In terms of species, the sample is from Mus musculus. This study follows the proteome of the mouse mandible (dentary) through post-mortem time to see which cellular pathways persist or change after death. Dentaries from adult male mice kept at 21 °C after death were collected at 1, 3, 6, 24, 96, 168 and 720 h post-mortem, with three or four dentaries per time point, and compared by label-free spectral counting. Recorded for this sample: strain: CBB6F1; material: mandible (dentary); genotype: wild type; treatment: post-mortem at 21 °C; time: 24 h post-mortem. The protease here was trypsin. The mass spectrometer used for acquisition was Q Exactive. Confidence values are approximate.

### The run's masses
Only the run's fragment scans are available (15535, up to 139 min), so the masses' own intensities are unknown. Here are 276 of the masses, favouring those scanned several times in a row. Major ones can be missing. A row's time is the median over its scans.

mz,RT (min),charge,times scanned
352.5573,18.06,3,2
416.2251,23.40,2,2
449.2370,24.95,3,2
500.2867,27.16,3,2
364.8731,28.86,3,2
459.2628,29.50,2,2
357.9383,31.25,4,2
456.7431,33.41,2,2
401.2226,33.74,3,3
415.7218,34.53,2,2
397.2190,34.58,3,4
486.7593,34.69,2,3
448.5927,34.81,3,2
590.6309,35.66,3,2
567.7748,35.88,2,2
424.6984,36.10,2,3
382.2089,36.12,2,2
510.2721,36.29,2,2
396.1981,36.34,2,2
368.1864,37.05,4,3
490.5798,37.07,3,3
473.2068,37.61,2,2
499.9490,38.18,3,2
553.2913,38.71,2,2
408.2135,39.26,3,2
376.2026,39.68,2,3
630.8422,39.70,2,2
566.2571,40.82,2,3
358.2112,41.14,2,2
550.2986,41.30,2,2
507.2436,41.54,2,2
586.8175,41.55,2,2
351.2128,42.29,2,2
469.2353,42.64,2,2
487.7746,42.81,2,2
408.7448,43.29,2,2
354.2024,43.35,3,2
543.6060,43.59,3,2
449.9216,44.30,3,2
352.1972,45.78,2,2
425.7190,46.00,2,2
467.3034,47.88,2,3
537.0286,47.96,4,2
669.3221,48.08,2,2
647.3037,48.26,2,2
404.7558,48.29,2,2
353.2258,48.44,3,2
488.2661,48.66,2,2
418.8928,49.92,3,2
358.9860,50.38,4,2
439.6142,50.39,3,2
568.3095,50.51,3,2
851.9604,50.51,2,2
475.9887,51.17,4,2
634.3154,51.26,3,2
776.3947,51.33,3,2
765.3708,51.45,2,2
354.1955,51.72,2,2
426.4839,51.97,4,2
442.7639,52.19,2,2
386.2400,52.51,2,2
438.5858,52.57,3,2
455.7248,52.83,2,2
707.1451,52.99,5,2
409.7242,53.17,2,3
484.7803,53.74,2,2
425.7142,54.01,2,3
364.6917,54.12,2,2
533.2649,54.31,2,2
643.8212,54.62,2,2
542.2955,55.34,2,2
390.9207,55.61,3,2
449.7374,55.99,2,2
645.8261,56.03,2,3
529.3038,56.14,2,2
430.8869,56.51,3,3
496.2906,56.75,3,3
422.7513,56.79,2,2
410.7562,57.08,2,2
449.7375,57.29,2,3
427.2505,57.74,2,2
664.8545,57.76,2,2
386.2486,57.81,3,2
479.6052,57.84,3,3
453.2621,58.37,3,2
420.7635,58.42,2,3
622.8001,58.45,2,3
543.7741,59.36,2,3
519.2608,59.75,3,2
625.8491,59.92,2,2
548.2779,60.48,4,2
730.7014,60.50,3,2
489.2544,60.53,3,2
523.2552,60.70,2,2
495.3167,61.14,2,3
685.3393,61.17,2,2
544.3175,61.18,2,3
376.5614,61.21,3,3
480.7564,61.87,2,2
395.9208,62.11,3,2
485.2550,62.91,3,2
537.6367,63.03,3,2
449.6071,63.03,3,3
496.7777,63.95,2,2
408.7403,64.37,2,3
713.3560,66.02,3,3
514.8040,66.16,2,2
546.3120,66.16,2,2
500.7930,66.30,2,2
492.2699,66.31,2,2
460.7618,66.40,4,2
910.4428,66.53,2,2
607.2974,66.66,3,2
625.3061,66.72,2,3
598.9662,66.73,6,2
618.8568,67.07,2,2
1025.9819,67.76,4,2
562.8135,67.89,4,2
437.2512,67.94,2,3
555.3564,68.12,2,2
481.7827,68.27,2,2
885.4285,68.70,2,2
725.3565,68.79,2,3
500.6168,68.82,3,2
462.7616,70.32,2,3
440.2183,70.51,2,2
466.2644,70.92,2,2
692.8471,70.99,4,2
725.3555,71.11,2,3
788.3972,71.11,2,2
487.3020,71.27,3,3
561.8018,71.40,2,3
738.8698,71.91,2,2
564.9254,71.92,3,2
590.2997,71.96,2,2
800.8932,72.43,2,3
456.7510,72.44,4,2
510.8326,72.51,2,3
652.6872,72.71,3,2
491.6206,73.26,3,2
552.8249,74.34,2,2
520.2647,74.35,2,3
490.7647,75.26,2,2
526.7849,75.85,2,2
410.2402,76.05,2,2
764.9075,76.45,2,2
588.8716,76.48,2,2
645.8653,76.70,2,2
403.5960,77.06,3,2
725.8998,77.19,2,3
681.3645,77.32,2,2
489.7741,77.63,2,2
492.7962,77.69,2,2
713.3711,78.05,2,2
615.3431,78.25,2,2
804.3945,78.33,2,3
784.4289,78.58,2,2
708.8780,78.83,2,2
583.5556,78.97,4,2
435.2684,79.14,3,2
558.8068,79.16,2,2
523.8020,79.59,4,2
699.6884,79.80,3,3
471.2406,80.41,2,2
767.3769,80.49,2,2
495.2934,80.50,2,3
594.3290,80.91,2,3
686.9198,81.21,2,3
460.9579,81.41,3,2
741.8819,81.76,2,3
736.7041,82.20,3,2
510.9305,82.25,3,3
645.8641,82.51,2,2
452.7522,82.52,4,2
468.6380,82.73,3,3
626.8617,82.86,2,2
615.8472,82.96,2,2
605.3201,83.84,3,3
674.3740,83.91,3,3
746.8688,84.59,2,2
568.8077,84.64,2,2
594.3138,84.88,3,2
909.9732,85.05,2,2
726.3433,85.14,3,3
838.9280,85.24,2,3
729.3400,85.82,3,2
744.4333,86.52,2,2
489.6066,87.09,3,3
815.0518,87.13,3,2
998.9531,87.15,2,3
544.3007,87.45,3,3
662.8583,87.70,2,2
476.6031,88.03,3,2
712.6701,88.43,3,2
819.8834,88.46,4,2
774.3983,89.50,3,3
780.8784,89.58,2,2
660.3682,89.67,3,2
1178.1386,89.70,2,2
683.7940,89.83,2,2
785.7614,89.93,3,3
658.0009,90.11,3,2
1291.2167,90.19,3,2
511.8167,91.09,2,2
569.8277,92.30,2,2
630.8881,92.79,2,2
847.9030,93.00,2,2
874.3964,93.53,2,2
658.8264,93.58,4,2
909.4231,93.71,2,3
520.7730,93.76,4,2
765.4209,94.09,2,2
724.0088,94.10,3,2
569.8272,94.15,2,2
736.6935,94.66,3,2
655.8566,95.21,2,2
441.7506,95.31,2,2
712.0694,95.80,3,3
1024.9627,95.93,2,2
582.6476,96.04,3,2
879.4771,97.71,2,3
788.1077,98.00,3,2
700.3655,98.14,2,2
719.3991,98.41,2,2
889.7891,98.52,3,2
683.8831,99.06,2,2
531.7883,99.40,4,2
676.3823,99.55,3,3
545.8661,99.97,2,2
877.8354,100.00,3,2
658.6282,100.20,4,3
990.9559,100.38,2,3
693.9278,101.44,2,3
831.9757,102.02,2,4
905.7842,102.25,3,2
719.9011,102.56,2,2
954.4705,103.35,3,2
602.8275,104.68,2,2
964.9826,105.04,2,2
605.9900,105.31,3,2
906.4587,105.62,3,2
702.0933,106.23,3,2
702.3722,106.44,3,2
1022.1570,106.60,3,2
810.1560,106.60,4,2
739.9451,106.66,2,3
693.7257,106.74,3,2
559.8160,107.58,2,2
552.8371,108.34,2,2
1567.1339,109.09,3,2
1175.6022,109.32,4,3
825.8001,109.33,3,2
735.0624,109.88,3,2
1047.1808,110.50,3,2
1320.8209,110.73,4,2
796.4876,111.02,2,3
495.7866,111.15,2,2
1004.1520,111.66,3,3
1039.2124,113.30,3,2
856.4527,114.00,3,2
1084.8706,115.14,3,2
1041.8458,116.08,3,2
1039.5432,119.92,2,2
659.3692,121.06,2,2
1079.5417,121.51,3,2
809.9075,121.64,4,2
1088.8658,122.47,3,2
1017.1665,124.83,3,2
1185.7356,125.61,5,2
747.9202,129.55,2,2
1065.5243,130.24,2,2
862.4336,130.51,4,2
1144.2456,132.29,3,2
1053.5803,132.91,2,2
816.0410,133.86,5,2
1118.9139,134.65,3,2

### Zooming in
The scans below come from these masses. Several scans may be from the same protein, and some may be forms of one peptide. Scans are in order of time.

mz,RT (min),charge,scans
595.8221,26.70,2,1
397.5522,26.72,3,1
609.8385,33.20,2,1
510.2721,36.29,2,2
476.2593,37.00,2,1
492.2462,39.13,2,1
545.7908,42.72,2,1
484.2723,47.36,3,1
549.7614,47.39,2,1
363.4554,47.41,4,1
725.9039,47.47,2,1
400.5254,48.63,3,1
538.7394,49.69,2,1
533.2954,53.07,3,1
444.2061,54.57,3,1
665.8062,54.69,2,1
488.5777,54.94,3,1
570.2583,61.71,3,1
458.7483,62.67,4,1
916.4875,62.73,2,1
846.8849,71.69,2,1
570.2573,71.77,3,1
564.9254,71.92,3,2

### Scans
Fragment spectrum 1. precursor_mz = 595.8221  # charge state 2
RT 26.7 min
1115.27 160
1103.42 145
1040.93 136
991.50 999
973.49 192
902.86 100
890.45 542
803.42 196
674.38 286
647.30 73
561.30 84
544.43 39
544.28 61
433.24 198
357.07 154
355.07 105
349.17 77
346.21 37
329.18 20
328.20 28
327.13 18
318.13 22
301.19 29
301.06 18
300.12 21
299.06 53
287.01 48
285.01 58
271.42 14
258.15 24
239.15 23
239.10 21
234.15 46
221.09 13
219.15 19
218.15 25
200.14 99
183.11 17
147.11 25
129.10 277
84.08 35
First choice: AKTSEIQSQAK
Reliability: 99%
Other contenders: n/a
Protein: Apolipoprotein A-II (Apoa2, P09813)
Fragment matches: 991.50 y9, 890.45 y8, 674.38 y6, 129.10 y1-H2O, 433.24 y4, 803.42 y7, 973.49 b9, 200.14 b2, 561.30 y5, 544.28 y5-NH3, 346.21 y3, 301.19 b3, 328.20 y3-H2O, 147.11 y1, 218.15 y2, 318.13 TSE internal, 329.18 y3-NH3, 183.11 b2-NH3

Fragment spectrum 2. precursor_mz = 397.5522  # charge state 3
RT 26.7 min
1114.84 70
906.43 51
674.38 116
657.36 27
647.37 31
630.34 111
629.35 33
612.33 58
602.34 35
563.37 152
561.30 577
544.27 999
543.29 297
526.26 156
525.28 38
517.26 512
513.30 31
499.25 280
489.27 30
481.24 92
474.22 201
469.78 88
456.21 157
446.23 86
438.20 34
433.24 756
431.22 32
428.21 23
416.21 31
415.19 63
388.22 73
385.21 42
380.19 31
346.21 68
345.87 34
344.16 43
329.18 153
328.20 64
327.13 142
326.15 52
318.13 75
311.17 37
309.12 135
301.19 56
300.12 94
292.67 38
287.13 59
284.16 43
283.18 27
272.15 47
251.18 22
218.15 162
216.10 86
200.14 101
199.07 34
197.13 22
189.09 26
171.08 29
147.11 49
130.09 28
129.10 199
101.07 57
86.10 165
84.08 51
The same neutral mass as scan 1, at another charge and at about the same time. Shared peaks include scan 1's b2, b3, y1, y2, y3, y4, y5 and y6.
First choice: AKTSEIQSQAK
Reliability: 99%
Other contenders: n/a
Protein: Apolipoprotein A-II (Apoa2, P09813)
Fragment matches: 544.27 y5-NH3, 433.24 y4, 561.30 y5, 517.26 b5, 543.29 y5-H2O, 499.25 b5-H2O, 129.10 y1-H2O, 86.10 imm(L/I), 218.15 y2, 329.18 y3-NH3, 674.38 y6, 630.34 b6, 200.14 b2, 300.12 TSE-H2O internal, 216.10 QS internal, 446.23 KTSE internal, 318.13 TSE internal, 388.22 b4, 346.21 y3, 328.20 y3-H2O, 415.19 QSQA internal, 287.13 SQA internal, 612.33 b6-H2O, 101.07 imm(Q), 301.19 b3, 326.15 QSQ-H2O internal, 147.11 y1, 272.15 y5-H2O^2, 344.16 QSQ internal, 284.16 b3-NH3, 431.22 TSEI internal, 416.21 y4-NH3, 489.27 a5, 171.08 TS-H2O internal, 130.09 y1-NH3, 283.18 b3-H2O, 657.36 y6-NH3, 189.09 TS internal

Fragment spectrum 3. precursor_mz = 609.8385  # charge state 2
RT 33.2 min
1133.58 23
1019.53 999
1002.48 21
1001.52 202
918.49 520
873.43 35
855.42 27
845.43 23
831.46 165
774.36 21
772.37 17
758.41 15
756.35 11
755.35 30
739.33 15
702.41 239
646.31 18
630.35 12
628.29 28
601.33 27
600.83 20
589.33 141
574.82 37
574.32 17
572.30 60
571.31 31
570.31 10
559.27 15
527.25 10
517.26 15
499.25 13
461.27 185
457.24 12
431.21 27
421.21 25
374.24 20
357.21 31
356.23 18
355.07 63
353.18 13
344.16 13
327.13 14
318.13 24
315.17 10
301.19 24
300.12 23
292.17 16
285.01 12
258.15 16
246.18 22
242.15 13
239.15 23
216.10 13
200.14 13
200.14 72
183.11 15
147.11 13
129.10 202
First choice: AKTSEIQSQVK
Reliability: 99%
Other contenders: n/a
Protein: a variant or close relative of Apolipoprotein A-II (Apoa2, P09813)
Fragment matches: 1019.53 y9, 918.49 y8, 702.41 y6, 129.10 y1-H2O, 1001.52 y9-H2O, 461.27 y4, 831.46 y7, 589.33 y5, 200.14 b2, 572.30 y5-NH3, 357.21 y3-NH3, 571.31 y5-H2O, 601.33 p-NH3^2, 431.21 TSEI internal, 301.19 b3, 318.13 TSE internal, 845.43 b8, 300.12 TSE-H2O internal, 246.18 y2, 374.24 y3, 600.83 p-H2O^2, 356.23 y3-H2O, 574.32 y10^2, 517.26 b5, 758.41 b7, 183.11 b2-NH3, 147.11 y1, 344.16 QSQ internal, 499.25 b5-H2O, 242.15 IQ internal, 216.10 QS internal, 630.35 b6, 315.17 SQV internal

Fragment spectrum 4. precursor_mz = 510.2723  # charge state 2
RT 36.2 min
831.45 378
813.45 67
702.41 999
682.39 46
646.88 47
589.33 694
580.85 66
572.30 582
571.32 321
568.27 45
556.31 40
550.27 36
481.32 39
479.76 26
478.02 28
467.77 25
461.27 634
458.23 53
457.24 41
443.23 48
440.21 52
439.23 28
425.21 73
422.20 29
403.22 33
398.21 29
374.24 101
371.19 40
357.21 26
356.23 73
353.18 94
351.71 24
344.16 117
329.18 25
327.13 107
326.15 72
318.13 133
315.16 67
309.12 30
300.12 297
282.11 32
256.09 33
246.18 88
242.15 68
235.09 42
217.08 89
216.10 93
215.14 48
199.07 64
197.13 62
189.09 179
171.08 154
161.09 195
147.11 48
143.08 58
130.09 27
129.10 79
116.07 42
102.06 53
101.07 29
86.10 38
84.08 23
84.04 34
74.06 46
Compared with scan 3, this peptide measures about 199.13 Da lighter. The peaks in common include that scan's y1, y2, y3, y4, y5, y6 and y7. Shifted by that mass: scan 3's b5 to 318.13 (b3 here).
First choice: TSEIQSQVK
Reliability: 99%
Other contenders: n/a
Protein: a variant or close relative of Apolipoprotein A-II (Apoa2, P09813)
Fragment matches: 702.41 y6, 589.33 y5, 461.27 y4, 572.30 y5-NH3, 831.45 y7, 571.32 y5-H2O, 300.12 b3-H2O, 161.09 a2, 189.09 b2, 171.08 b2-H2O, 318.13 b3, 344.16 QSQ internal, 374.24 y3, 353.18 EIQ-H2O internal, 216.10 QS internal, 217.08 SE internal, 246.18 y2, 129.10 y1-H2O, 356.23 y3-H2O, 326.15 QSQ-H2O internal, 242.15 IQ internal, 315.16 SQV internal, 813.45 y7-H2O, 199.07 SE-H2O internal, 443.23 QSQV internal, 147.11 y1, 74.06 a1, 457.24 IQSQ internal, 371.19 EIQ internal, 86.10 imm(L/I), 84.04 imm(E-H2O), 101.07 imm(Q), 130.09 y1-NH3, 357.21 y3-NH3, 351.71 y6^2, 84.08 imm(K-NH3)

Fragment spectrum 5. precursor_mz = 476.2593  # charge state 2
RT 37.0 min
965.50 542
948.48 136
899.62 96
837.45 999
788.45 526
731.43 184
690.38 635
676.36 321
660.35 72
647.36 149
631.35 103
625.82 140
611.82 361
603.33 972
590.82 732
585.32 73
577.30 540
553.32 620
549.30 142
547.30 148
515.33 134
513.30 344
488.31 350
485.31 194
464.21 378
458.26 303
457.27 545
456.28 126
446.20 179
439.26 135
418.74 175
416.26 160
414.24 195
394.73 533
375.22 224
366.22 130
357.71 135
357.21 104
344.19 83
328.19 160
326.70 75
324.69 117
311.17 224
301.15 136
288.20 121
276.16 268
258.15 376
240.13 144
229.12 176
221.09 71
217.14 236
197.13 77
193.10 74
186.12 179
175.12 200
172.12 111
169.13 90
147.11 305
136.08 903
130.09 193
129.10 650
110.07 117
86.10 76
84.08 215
First choice: YGKDLVEK
Reliability: 99%
Other contenders: n/a
Protein: a variant or close relative of Apolipoprotein A-II (Apoa2, P09813)
Fragment matches: 603.33 y5, 136.08 imm(Y), 129.10 y1-H2O, 577.30 b5, 394.73 y7^2, 788.45 y7, 464.21 b4, 258.15 y2-H2O, 488.31 y4, 676.36 b6, 147.11 y1, 276.16 y2, 375.22 y3, 84.08 imm(K-NH3), 414.24 GKDL internal, 130.09 y1-NH3, 731.43 y6, 446.20 b4-H2O, 186.12 GK internal, 229.12 DL internal, 328.19 DLV internal, 301.15 GKD internal, 357.71 y6-NH3^2, 366.22 y6^2, 456.28 KDLV internal, 357.21 y3-H2O, 86.10 imm(L/I), 193.10 a2, 585.32 y5-H2O, 221.09 b2

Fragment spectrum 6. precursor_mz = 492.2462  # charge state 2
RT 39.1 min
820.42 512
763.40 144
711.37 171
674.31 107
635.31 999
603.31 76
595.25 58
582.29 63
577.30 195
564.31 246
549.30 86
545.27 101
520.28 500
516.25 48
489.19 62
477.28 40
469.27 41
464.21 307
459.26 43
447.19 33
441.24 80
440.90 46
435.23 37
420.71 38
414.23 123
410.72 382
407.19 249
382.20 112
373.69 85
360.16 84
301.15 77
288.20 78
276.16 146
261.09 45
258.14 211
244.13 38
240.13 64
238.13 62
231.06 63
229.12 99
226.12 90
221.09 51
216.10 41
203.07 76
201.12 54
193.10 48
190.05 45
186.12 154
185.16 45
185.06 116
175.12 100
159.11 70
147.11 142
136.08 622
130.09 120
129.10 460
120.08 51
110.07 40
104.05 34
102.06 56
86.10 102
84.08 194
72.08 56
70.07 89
First choice: YGKDLMEK
Reliability: 99%
Other contenders: n/a
Protein: Apolipoprotein A-II (Apoa2, P09813)
Fragment matches: 635.31 y5, 136.08 imm(Y), 820.42 y7, 520.28 y4, 129.10 y1-H2O, 410.72 y7^2, 464.21 b4, 407.19 y3, 258.14 y2-H2O, 577.30 b5, 84.08 imm(K-NH3), 186.12 GK internal, 276.16 y2, 763.40 y6, 147.11 y1, 414.23 GKDL internal, 130.09 y1-NH3, 382.20 y6^2, 86.10 imm(L/I), 229.12 DL internal, 549.30 a5, 373.69 y6-NH3^2, 360.16 DLM internal, 301.15 GKD internal, 102.06 imm(E), 201.12 DL-CO internal, 221.09 b2, 193.10 a2, 261.09 ME internal, 244.13 KD internal, 104.05 imm(M), 447.19 b4-NH3

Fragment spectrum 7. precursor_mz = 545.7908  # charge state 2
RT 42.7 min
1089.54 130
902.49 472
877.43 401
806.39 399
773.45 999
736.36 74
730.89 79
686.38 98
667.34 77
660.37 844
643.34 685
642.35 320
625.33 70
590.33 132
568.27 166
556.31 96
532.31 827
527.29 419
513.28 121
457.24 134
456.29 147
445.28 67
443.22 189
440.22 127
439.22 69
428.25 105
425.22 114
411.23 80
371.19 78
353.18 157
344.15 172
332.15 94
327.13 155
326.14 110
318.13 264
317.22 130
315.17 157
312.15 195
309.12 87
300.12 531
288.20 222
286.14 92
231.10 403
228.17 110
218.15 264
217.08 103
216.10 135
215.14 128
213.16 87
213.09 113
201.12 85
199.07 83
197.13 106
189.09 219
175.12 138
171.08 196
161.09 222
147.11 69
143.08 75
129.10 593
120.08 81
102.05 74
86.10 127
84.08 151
Relative to scan 4, the neutral mass is about 71.04 Da heavier. Shared peaks include that scan's b2 and b3. Shifted by that mass: that scan's y1 to 218.15 (y2 here), y2 to 317.22 (y3 here), y3 to 445.28 (y4 here), y4 to 532.31 (y5 here), y5 to 660.37 (y6 here).
First choice: TSEIQSQVKA
Reliability: 99%
Other contenders: n/a
Protein: a variant or close relative of Apolipoprotein A-II (Apoa2, P09813)
Fragment matches: 773.45 y7, 660.37 y6, 532.31 y5, 643.34 y6-NH3, 300.12 b3-H2O, 902.49 y8, 642.35 y6-H2O, 218.15 y2, 318.13 b3, 161.09 a2, 189.09 b2, 171.08 b2-H2O, 443.22 QSQV internal, 344.15 QSQ internal, 353.18 EIQ-H2O internal, 315.17 SQV internal, 84.08 imm(K-NH3), 216.10 QS internal, 457.24 IQSQ internal, 317.22 y3, 86.10 imm(L/I), 228.17 VK internal, 326.14 QSQ-H2O internal, 428.25 y4-NH3, 217.08 SE internal, 201.12 y2-NH3, 199.07 SE-H2O internal, 371.19 EIQ internal, 102.05 imm(E), 445.28 y4

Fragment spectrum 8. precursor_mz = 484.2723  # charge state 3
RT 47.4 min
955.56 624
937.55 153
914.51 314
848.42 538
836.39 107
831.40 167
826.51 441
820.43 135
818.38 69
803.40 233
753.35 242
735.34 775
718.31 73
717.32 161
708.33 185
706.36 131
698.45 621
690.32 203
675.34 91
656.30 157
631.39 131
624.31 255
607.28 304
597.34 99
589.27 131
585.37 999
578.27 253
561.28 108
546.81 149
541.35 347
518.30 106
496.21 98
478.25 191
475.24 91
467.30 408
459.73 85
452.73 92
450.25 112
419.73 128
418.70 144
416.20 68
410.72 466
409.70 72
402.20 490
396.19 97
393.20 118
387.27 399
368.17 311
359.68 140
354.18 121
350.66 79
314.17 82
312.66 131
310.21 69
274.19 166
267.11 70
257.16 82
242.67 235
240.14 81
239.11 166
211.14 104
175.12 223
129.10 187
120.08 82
First choice: EKTHEQLTPLVR
Reliability: 99%
Other contenders: n/a
Protein: Apolipoprotein A-II (Apoa2, P09813)
Fragment matches: 585.37 y5, 735.34 b6-H2O, 955.56 y8, 698.45 y6, 848.42 b7-H2O, 826.51 y7, 467.30 y4-NH3, 387.27 y3, 368.17 b6-H2O^2, 607.28 b5-H2O, 753.35 b6, 242.67 y4^2, 175.12 y1, 274.19 y2, 239.11 TH internal, 937.55 y8-H2O, 546.81 y9^2, 211.14 PL internal, 597.34 y10^2, 496.21 THEQ internal, 257.16 y2-NH3, 240.14 b2-H2O, 310.21 PLV internal

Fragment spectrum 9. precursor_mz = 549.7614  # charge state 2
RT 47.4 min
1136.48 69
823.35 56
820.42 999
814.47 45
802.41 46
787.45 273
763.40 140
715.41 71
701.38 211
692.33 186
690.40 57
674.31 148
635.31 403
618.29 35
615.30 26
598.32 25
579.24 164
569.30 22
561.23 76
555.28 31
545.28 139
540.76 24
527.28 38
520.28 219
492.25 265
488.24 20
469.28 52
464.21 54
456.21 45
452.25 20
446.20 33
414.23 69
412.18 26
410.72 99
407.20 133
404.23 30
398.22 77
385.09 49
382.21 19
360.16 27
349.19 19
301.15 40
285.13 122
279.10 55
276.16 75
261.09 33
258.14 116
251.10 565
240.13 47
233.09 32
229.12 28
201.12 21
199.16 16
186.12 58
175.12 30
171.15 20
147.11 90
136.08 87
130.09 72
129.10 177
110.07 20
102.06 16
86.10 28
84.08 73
Relative to scan 6, this peptide measures about 115.03 Da heavier. Shared peaks include scan 6's y2, y3, y4, y5, y6, y6^2, y7 and y7^2. Moved by the same mass: that scan's b4 to 579.24 (b5 here), b5 to 692.33 (b6 here).
First choice: DYGKDLMEK
Reliability: 99%
Other contenders: n/a
Protein: Apolipoprotein A-II (Apoa2, P09813)
Fragment matches: 820.42 y7, 251.10 a2, 635.31 y5, 492.25 y8^2, 520.28 y4, 692.33 b6, 129.10 y1-H2O, 579.24 b5, 674.31 b6-H2O, 763.40 y6, 407.20 y3, 258.14 y2-H2O, 410.72 y7^2, 147.11 y1, 136.08 imm(Y), 561.23 b5-H2O, 276.16 y2, 84.08 imm(K-NH3), 130.09 y1-NH3, 414.23 GKDL internal, 186.12 GK internal, 279.10 b2, 464.21 b4, 802.41 y7-H2O, 301.15 GKD internal, 446.20 b4-H2O, 261.09 b2-H2O, 86.10 imm(L/I), 229.12 DL internal, 360.16 DLM internal, 412.18 b7^2, 540.76 p-H2O^2, 201.12 DL-CO internal, 382.21 y6^2, 349.19 YGK internal, 102.06 imm(E)

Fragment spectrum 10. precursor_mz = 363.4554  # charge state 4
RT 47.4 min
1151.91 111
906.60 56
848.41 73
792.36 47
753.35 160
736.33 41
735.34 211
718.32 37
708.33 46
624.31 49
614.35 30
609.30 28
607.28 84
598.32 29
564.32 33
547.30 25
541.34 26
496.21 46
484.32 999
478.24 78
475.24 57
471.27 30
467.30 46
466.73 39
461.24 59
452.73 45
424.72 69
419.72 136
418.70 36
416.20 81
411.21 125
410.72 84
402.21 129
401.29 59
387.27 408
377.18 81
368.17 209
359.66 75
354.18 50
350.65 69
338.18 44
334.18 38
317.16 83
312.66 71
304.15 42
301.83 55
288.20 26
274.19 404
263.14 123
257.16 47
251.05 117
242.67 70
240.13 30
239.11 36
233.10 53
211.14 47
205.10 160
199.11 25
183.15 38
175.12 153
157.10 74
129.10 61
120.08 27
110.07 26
The same neutral mass as scan 8, in a different charge state and at about the same time. The peaks in common include that scan's b6, y1, y2, y3 and y4^2.
First choice: EKTHEQLTPLVR
Reliability: 90%
Other contenders: n/a
Protein: Apolipoprotein A-II (Apoa2, P09813)
Fragment matches: 484.32 y4, 387.27 y3, 274.19 y2, 735.34 b6-H2O, 368.17 b6-H2O^2, 753.35 b6, 175.12 y1, 607.28 b5-H2O, 377.18 b6^2, 478.24 b4-H2O, 242.67 y4^2, 424.72 b7-H2O^2, 475.24 b8-H2O^2, 211.14 PL internal, 257.16 y2-NH3, 467.30 y4-NH3, 496.21 THEQ internal, 304.15 b5-H2O^2, 736.33 b6-NH3, 183.15 PL-CO internal, 239.11 TH internal, 240.13 b2-H2O, 110.07 imm(H), 199.11 TP internal

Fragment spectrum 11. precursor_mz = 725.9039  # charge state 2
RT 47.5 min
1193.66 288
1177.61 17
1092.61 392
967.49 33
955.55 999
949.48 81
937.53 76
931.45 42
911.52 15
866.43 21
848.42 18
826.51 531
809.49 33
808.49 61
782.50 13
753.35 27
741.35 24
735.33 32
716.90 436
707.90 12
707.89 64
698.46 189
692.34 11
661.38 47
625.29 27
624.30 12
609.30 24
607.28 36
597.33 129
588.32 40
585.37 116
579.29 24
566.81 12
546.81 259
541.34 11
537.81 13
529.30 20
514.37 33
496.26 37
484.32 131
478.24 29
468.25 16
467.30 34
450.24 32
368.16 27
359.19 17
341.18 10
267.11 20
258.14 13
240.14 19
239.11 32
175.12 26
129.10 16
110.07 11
The same neutral mass as scan 10, in a different charge state and at about the same time. Shared peaks include that scan's b6, y1 and y4.
First choice: EKTHEQLTPLVR
Reliability: 99%
Other contenders: n/a
Protein: Apolipoprotein A-II (Apoa2, P09813)
Fragment matches: 955.55 y8, 826.51 y7, 716.90 p-H2O^2, 1092.61 y9, 1193.66 y10, 546.81 y9^2, 698.46 y6, 484.32 y4, 597.33 y10^2, 585.37 y5, 949.48 b8-H2O, 661.38 y11^2, 588.32 y10-H2O^2, 496.26 b4, 607.28 b5-H2O, 467.30 y4-NH3, 967.49 b8, 809.49 y7-NH3, 239.11 TH internal, 478.24 b4-H2O, 625.29 b5, 753.35 b6, 368.16 THE internal, 175.12 y1, 866.43 b7, 267.11 HE internal, 240.14 b2-H2O, 848.42 b7-H2O, 1177.61 b10, 359.19 b3, 258.14 b2, 537.81 y9-H2O^2, 110.07 imm(H), 341.18 b3-H2O

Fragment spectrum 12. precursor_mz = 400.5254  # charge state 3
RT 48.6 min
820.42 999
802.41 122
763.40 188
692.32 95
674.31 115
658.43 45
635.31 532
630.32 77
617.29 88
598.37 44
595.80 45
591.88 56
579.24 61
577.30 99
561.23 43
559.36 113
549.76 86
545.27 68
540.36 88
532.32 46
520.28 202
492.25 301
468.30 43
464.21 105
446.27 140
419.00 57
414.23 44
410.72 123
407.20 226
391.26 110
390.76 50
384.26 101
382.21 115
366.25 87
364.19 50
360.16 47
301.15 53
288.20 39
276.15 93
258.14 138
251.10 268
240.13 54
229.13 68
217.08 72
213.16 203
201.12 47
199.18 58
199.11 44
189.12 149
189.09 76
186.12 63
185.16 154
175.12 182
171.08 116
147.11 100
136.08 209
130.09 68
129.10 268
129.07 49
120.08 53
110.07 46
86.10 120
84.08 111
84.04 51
Relative to scan 9, the neutral mass is about 101.05 Da heavier. The peaks in common include scan 9's y3, y4, y5, y6, y6^2, y7, y7^2 and y8^2.
First choice: TDYGKDLMEK
Reliability: 99%
Other contenders: n/a
Protein: Apolipoprotein A-II (Apoa2, P09813)
Fragment matches: 820.42 y7, 635.31 y5, 492.25 y8^2, 129.10 y1-H2O, 407.20 y3, 136.08 imm(Y), 520.28 y4, 763.40 y6, 258.14 y2-H2O, 410.72 y7^2, 802.41 y7-H2O, 86.10 imm(L/I), 382.21 y6^2, 84.08 imm(K-NH3), 464.21 DYGK internal, 147.11 y1, 276.15 y2, 549.76 y9^2, 189.09 a2, 217.08 b2, 130.09 y1-NH3, 186.12 GK internal, 301.15 GKD internal, 84.04 imm(E-H2O), 360.16 DLM internal, 414.23 GKDL internal

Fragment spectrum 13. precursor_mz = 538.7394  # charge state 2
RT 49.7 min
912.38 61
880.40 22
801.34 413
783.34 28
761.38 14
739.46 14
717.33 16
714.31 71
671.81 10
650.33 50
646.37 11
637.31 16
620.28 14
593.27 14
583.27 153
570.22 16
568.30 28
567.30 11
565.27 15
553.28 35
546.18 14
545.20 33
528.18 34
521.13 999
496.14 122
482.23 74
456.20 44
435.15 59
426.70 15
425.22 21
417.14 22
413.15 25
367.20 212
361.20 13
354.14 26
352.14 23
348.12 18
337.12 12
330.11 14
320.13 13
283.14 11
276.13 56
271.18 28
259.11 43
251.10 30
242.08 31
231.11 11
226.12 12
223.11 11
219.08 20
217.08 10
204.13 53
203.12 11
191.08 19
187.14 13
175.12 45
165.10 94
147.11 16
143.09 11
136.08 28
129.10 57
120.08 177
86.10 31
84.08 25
First choice: FQSMTDYGK
Reliability: 99%
Other contenders: n/a
Protein: Apolipoprotein A-II (Apoa2, P09813)
Fragment matches: 801.34 y7, 367.20 y3, 120.08 imm(F), 583.27 y5, 482.23 y4, 714.31 y6, 912.38 y8-NH3, 435.15 SMTD internal, 129.10 y1-H2O, 276.13 b2, 204.13 y2, 456.20 y8-H2O^2, 259.11 b2-NH3, 136.08 imm(Y), 783.34 y7-H2O, 84.08 imm(K-NH3), 348.12 MTD internal, 147.11 y1, 330.11 MTD-H2O internal, 320.13 SMT internal

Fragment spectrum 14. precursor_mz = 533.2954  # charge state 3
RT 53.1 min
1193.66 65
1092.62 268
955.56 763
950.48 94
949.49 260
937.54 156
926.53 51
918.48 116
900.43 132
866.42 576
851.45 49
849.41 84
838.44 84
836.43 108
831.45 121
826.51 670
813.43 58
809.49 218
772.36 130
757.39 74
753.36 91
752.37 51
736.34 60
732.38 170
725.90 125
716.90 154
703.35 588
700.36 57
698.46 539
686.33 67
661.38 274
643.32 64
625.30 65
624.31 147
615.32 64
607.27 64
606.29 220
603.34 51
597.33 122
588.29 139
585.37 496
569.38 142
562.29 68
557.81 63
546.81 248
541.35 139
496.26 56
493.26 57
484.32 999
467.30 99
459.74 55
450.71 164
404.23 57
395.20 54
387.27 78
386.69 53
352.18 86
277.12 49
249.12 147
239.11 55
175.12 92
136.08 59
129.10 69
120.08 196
Relative to scan 8, the neutral mass is about 147.07 Da heavier. The peaks in common include scan 8's y1, y3, y5, y6, y7, y8, y9^2 and y10^2. Moved by the same mass: that scan's b6 to 900.43 (b7 here).
First choice: FEKTHEQLTPLVR
Reliability: 99%
Other contenders: n/a
Protein: Apolipoprotein A-II (Apoa2, P09813)
Fragment matches: 484.32 y4, 955.56 y8, 826.51 y7, 698.46 y6, 585.37 y5, 661.38 y11^2, 1092.62 y9, 546.81 y9^2, 809.49 y7-NH3, 120.08 imm(F), 450.71 b7^2, 937.54 y8-H2O, 716.90 y12-H2O^2, 249.12 a2, 900.43 b7, 772.36 b6, 725.90 y12^2, 597.33 y10^2, 467.30 y4-NH3, 175.12 y1, 387.27 y3, 1193.66 y10, 643.32 b5, 615.32 a5, 239.11 TH internal, 386.69 b6^2, 277.12 b2

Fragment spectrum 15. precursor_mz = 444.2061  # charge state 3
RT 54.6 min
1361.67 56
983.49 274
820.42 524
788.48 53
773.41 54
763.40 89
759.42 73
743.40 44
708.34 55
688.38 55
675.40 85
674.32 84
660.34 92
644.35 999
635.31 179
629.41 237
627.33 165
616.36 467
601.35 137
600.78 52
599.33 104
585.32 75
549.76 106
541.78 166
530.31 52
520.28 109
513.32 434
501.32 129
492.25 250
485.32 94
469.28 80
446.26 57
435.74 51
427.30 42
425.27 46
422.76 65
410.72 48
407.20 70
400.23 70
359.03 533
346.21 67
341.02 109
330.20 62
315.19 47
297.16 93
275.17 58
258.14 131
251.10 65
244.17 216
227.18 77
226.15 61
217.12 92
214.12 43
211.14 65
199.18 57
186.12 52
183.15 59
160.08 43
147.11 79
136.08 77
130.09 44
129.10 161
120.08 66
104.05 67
Against scan 12, the neutral mass is about 131.04 Da heavier. Recurring here: scan 12's y3, y4, y5, y6, y7, y7^2, y8^2 and y9^2.
First choice: MTDYGKDLMEK
Reliability: 99%
Other contenders: n/a
Protein: Apolipoprotein A-II (Apoa2, P09813)
Fragment matches: 820.42 y7, 983.49 y8, 492.25 y8^2, 635.31 y5, 129.10 y1-H2O, 258.14 y2-H2O, 520.28 y4, 549.76 y9^2, 763.40 y6, 147.11 y1, 136.08 imm(Y), 407.20 y3, 104.05 imm(M), 410.72 y7^2, 130.09 y1-NH3

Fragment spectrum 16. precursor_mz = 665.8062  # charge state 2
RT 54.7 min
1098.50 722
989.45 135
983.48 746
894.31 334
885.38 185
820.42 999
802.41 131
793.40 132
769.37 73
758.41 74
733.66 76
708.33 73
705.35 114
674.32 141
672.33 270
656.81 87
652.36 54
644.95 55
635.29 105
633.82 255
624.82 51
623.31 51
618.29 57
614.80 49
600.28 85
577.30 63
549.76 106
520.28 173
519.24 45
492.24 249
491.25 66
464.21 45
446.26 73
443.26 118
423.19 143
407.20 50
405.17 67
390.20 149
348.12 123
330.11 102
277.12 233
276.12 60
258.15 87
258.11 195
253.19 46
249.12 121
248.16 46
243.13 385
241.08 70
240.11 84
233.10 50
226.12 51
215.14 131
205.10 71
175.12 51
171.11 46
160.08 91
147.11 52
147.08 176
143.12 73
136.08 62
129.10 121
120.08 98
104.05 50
Same neutral mass as scan 15, in a different charge state and at about the same time. Shared peaks include that scan's y1, y3, y4, y7, y8, y8^2 and y9^2.
First choice: MTDYGKDLMEK
Reliability: 99%
Other contenders: n/a
Protein: Apolipoprotein A-II (Apoa2, P09813)
Fragment matches: 820.42 y7, 983.48 y8, 1098.50 y9, 492.24 y8^2, 520.28 y4, 802.41 y7-H2O, 348.12 b3, 129.10 y1-H2O, 549.76 y9^2, 330.11 b3-H2O, 656.81 p-H2O^2, 258.15 y2-H2O, 600.28 y10^2, 205.10 a2, 136.08 imm(Y), 147.11 y1, 407.20 y3, 104.05 imm(M), 233.10 b2, 464.21 DYGK internal

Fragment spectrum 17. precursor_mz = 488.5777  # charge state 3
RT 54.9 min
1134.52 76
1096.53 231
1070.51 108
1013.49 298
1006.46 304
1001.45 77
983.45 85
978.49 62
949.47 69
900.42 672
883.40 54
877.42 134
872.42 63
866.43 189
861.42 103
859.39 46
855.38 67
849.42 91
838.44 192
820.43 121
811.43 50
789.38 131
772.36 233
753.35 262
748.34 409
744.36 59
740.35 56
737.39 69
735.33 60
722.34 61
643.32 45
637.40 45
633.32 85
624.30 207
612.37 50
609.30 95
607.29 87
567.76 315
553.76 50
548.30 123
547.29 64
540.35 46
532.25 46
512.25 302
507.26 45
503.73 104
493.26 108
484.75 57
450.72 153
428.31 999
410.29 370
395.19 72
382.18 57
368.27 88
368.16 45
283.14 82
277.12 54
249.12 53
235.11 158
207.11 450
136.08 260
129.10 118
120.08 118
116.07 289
First choice: AYFEKTHEQLTP
Reliability: 99%
Other contenders: n/a
Protein: Apolipoprotein A-II (Apoa2, P09813)
Fragment matches: 207.11 a2, 567.76 b9^2, 1006.46 b8, 116.07 y1, 136.08 imm(Y), 624.30 b10^2, 235.11 b2, 877.42 b7, 120.08 imm(F), 503.73 b8^2, 1134.52 b9, 722.34 b6-H2O, 382.18 b3, 368.16 THE internal

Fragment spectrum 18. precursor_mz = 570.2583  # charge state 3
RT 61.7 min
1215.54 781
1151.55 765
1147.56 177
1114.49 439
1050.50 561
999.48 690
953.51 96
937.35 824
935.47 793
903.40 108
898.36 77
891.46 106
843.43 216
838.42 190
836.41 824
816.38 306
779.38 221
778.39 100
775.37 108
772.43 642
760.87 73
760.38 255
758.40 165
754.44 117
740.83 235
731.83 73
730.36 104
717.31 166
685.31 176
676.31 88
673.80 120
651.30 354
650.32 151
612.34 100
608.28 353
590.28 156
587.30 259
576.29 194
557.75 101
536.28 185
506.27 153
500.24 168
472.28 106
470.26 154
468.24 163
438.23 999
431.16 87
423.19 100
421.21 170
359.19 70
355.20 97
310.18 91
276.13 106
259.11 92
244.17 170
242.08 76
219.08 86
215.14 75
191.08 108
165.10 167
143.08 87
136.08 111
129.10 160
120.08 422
Relative to scan 13, this peptide measures about 632.29 Da heavier. Shared peaks include that scan's b2. Moved by the same mass: that scan's y2 to 836.41 (y7 here), y3 to 999.48 (y8 here), y5 to 1215.54 (y10 here).
First choice: FQSMTDYGKDLM(ox)EK
Reliability: 99%
Other contenders: n/a
Protein: Apolipoprotein A-II (Apoa2, P09813)
Fragment matches: 836.41 y7, 935.47 y8-CH4SO, 1215.54 y10, 1151.55 y10-CH4SO, 999.48 y8, 1050.50 y9-CH4SO, 120.08 imm(F), 651.30 y5, 608.28 y10^2, 587.30 y5-CH4SO, 536.28 y4, 500.24 y8^2, 717.31 b12^2, 468.24 y8-CH4SO^2, 129.10 y1-H2O, 673.80 y11^2, 136.08 imm(Y), 276.13 b2, 472.28 y4-CH4SO, 557.75 y9^2, 423.19 y3, 259.11 b2-NH3

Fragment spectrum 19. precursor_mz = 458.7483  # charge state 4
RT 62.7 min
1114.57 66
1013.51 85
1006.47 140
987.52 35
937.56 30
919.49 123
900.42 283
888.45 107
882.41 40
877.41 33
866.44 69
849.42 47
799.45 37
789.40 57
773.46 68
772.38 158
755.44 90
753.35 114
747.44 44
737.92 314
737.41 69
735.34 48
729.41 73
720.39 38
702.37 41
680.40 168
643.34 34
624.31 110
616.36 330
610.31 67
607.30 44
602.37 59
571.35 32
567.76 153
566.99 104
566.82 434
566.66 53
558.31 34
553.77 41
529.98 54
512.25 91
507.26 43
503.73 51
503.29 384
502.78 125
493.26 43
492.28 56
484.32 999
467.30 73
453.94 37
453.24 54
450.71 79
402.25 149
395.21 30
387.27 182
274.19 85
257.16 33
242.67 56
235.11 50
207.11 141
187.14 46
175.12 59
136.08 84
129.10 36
Compared with scan 14, the neutral mass is about 234.10 Da heavier. Shared peaks include scan 14's y1, y3 and y4. Shifted by that mass, divided by the ion's charge: scan 14's b5 to 877.41 (b7 here), b6 to 1006.47 (b8 here), b7^2 to 567.76 (b9^2 here).
First choice: AYFEKTHEQLTPLVR
Reliability: 99%
Other contenders: n/a
Protein: Apolipoprotein A-II (Apoa2, P09813)
Fragment matches: 484.32 y4, 387.27 y3, 567.76 b9^2, 207.11 a2, 1006.47 b8, 624.31 b10^2, 274.19 y2, 136.08 imm(Y), 467.30 y4-NH3, 175.12 y1, 242.67 y4^2, 235.11 b2, 849.42 a7, 877.41 b7, 257.16 y2-NH3, 937.56 y8-H2O

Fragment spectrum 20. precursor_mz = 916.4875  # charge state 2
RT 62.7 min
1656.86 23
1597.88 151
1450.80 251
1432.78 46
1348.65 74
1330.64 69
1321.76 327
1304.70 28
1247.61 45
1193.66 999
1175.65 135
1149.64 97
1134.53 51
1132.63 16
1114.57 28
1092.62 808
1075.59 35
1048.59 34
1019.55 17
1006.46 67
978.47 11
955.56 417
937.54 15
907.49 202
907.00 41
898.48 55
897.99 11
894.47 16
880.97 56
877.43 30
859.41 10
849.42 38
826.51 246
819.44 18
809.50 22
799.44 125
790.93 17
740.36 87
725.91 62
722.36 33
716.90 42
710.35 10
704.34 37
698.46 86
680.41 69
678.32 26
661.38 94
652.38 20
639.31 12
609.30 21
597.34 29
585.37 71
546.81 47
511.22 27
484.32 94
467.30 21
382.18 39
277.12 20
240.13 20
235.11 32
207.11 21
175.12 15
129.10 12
The same neutral mass as scan 19, at another charge and at about the same time. The peaks in common include scan 19's b2, b7, b8, y1 and y4.
First choice: AYFEKTHEQLTPLVR
Reliability: 99%
Other contenders: n/a
Protein: Apolipoprotein A-II (Apoa2, P09813)
Fragment matches: 1193.66 y10, 1092.62 y9, 955.56 y8, 1321.76 y11, 1450.80 y12, 826.51 y7, 907.49 p-H2O^2, 1597.88 y13, 1175.65 y10-H2O, 799.44 y13^2, 484.32 y4, 661.38 y11^2, 740.36 b6, 698.46 y6, 1348.65 b11, 585.37 y5, 1330.64 b11-H2O, 1006.46 b8, 725.91 y12^2, 880.97 y14^2, 1134.53 b9, 546.81 y9^2, 1432.78 y12-H2O, 1247.61 b10, 716.90 y12-H2O^2, 382.18 b3, 849.42 a7, 1075.59 y9-NH3, 722.36 b6-H2O, 235.11 b2, 877.43 b7, 597.34 y10^2, 511.22 b4, 809.50 y7-NH3, 207.11 a2, 467.30 y4-NH3, 652.38 y11-H2O^2, 277.12 FE internal, 790.93 y13-NH3^2, 937.54 y8-H2O, 175.12 y1, 639.31 b5, 978.47 a8, 859.41 b7-H2O

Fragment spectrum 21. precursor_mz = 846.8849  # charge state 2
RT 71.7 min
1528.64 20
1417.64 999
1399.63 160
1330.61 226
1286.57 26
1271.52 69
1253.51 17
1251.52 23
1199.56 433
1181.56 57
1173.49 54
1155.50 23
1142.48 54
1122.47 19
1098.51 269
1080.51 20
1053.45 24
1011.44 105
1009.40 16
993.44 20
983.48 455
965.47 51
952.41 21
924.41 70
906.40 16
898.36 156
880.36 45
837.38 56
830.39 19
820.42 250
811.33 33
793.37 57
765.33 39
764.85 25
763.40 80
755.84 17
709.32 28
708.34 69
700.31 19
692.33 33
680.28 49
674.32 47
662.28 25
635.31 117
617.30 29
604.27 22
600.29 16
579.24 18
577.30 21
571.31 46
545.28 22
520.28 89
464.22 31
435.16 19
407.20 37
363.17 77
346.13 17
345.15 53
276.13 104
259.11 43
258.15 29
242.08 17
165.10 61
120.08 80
Against scan 18, this peptide measures about 16.00 Da lighter. The peaks in common include that scan's b2. Shifted by that mass, divided by the ion's charge: that scan's b12^2 to 709.32, y3 to 407.20, y4 to 520.28, y5 to 635.31, y7 to 820.42.
First choice: FQSMTDYGKDLMEK
Reliability: 99%
Other contenders: n/a
Protein: Apolipoprotein A-II (Apoa2, P09813)
Fragment matches: 983.48 y8, 1199.56 y10, 1098.51 y9, 820.42 y7, 1330.61 y11, 1399.63 y12-H2O, 635.31 y5, 276.13 b2, 520.28 y4, 120.08 imm(F), 763.40 y6, 363.17 b3, 1181.56 y10-H2O, 1173.49 b10, 345.15 b3-H2O, 965.47 y8-H2O, 259.11 b2-NH3, 765.33 b13-NH3^2, 407.20 y3, 464.22 DYGK internal, 617.30 y5-H2O, 258.15 y2-H2O, 709.32 b12^2, 1286.57 b11, 1528.64 b13-H2O, 1080.51 y9-H2O, 700.31 b12-H2O^2, 435.16 SMTD internal, 600.29 y10^2

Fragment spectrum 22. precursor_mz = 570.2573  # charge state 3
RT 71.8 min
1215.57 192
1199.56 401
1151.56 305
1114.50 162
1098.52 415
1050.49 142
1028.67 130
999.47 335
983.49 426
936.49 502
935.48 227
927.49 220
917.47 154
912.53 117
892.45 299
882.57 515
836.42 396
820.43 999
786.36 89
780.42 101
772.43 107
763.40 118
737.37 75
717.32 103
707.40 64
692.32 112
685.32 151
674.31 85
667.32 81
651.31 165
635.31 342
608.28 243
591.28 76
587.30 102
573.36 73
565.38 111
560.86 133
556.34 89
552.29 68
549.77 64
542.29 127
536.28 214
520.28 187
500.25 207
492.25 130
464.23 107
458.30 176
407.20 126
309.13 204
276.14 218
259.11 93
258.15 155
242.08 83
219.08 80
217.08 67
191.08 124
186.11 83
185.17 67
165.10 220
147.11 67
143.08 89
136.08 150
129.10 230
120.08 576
Against scan 21, the neutral mass is about 15.99 Da heavier. The peaks in common include scan 21's y3, y4, y5, y6, y7, y8, y9 and y10. Moved by the same mass, divided by the ion's charge: that scan's b12^2 to 717.32.
First choice: FQSM(ox)TDYGKDLMEK
Reliability: 99%
Other contenders: n/a
Protein: Apolipoprotein A-II (Apoa2, P09813)
Fragment matches: 820.43 y7, 120.08 imm(F), 983.49 y8, 1098.52 y9, 1199.56 y10, 635.31 y5, 129.10 y1-H2O, 520.28 y4, 258.15 y2-H2O, 136.08 imm(Y), 492.25 y8^2, 407.20 y3, 763.40 y6, 717.32 b12^2, 259.11 b2-NH3, 591.28 y10-H2O^2, 147.11 y1, 549.77 y9^2

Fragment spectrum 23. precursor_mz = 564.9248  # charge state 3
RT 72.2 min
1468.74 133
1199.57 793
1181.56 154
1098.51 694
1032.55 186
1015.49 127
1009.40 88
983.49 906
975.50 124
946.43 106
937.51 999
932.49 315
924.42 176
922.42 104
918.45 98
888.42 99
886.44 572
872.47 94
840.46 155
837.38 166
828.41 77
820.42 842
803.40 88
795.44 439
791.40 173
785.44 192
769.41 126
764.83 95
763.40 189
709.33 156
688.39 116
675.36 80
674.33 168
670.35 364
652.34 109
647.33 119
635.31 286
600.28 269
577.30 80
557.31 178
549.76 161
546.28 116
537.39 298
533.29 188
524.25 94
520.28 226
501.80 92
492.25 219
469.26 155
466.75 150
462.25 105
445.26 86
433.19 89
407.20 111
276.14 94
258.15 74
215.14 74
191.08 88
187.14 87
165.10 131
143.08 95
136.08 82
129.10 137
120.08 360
The same neutral mass as scan 21, in a different charge state and at about the same time. The peaks in common include scan 21's y4, y5, y6, y7, y8, y9, y10 and y10^2.
First choice: FQSMTDYGKDLMEK
Reliability: 99%
Other contenders: n/a
Protein: Apolipoprotein A-II (Apoa2, P09813)
Fragment matches: 983.49 y8, 820.42 y7, 1199.57 y10, 1098.51 y9, 120.08 imm(F), 635.31 y5, 600.28 y10^2, 520.28 y4, 492.25 y8^2, 763.40 y6, 549.76 y9^2, 709.33 y12^2, 1181.56 y10-H2O, 129.10 y1-H2O, 407.20 y3, 764.83 b13-H2O^2, 803.40 y7-NH3, 136.08 imm(Y), 258.15 y2-H2O

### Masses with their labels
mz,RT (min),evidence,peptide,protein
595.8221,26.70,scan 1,AKTSEIQSQAK,Apoa2
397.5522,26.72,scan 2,AKTSEIQSQAK,Apoa2
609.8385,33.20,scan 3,AKTSEIQSQVK,a variant or close relative of Apoa2
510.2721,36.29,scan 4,TSEIQSQVK,a variant or close relative of Apoa2
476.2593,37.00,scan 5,YGKDLVEK,a variant or close relative of Apoa2
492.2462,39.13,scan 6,YGKDLMEK,Apoa2
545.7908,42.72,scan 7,TSEIQSQVKA,a variant or close relative of Apoa2
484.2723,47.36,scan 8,EKTHEQLTPLVR,Apoa2
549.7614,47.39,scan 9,DYGKDLMEK,Apoa2
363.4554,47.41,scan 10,EKTHEQLTPLVR,Apoa2
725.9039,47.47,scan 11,EKTHEQLTPLVR,Apoa2
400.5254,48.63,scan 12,TDYGKDLMEK,Apoa2
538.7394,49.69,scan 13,FQSMTDYGK,Apoa2
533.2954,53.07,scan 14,FEKTHEQLTPLVR,Apoa2
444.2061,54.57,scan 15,MTDYGKDLMEK,Apoa2
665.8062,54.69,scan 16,MTDYGKDLMEK,Apoa2
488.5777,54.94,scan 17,AYFEKTHEQLTP,Apoa2
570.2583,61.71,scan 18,FQSMTDYGKDLM(ox)EK,Apoa2
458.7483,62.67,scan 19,AYFEKTHEQLTPLVR,Apoa2
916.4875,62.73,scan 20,AYFEKTHEQLTPLVR,Apoa2
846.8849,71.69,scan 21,FQSMTDYGKDLMEK,Apoa2
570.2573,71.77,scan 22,FQSM(ox)TDYGKDLMEK,Apoa2
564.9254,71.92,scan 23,FQSMTDYGKDLMEK,Apoa2

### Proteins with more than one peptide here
- Scans 1, 2, 3, 4, 5, 6, 7, 8, 9, 10, 11, 12, 13, 14, 15, 16, 17, 18, 19, 20, 21, 22 and 23: 15 peptides of Apolipoprotein A-II (Apoa2, P09813) or of its close relatives.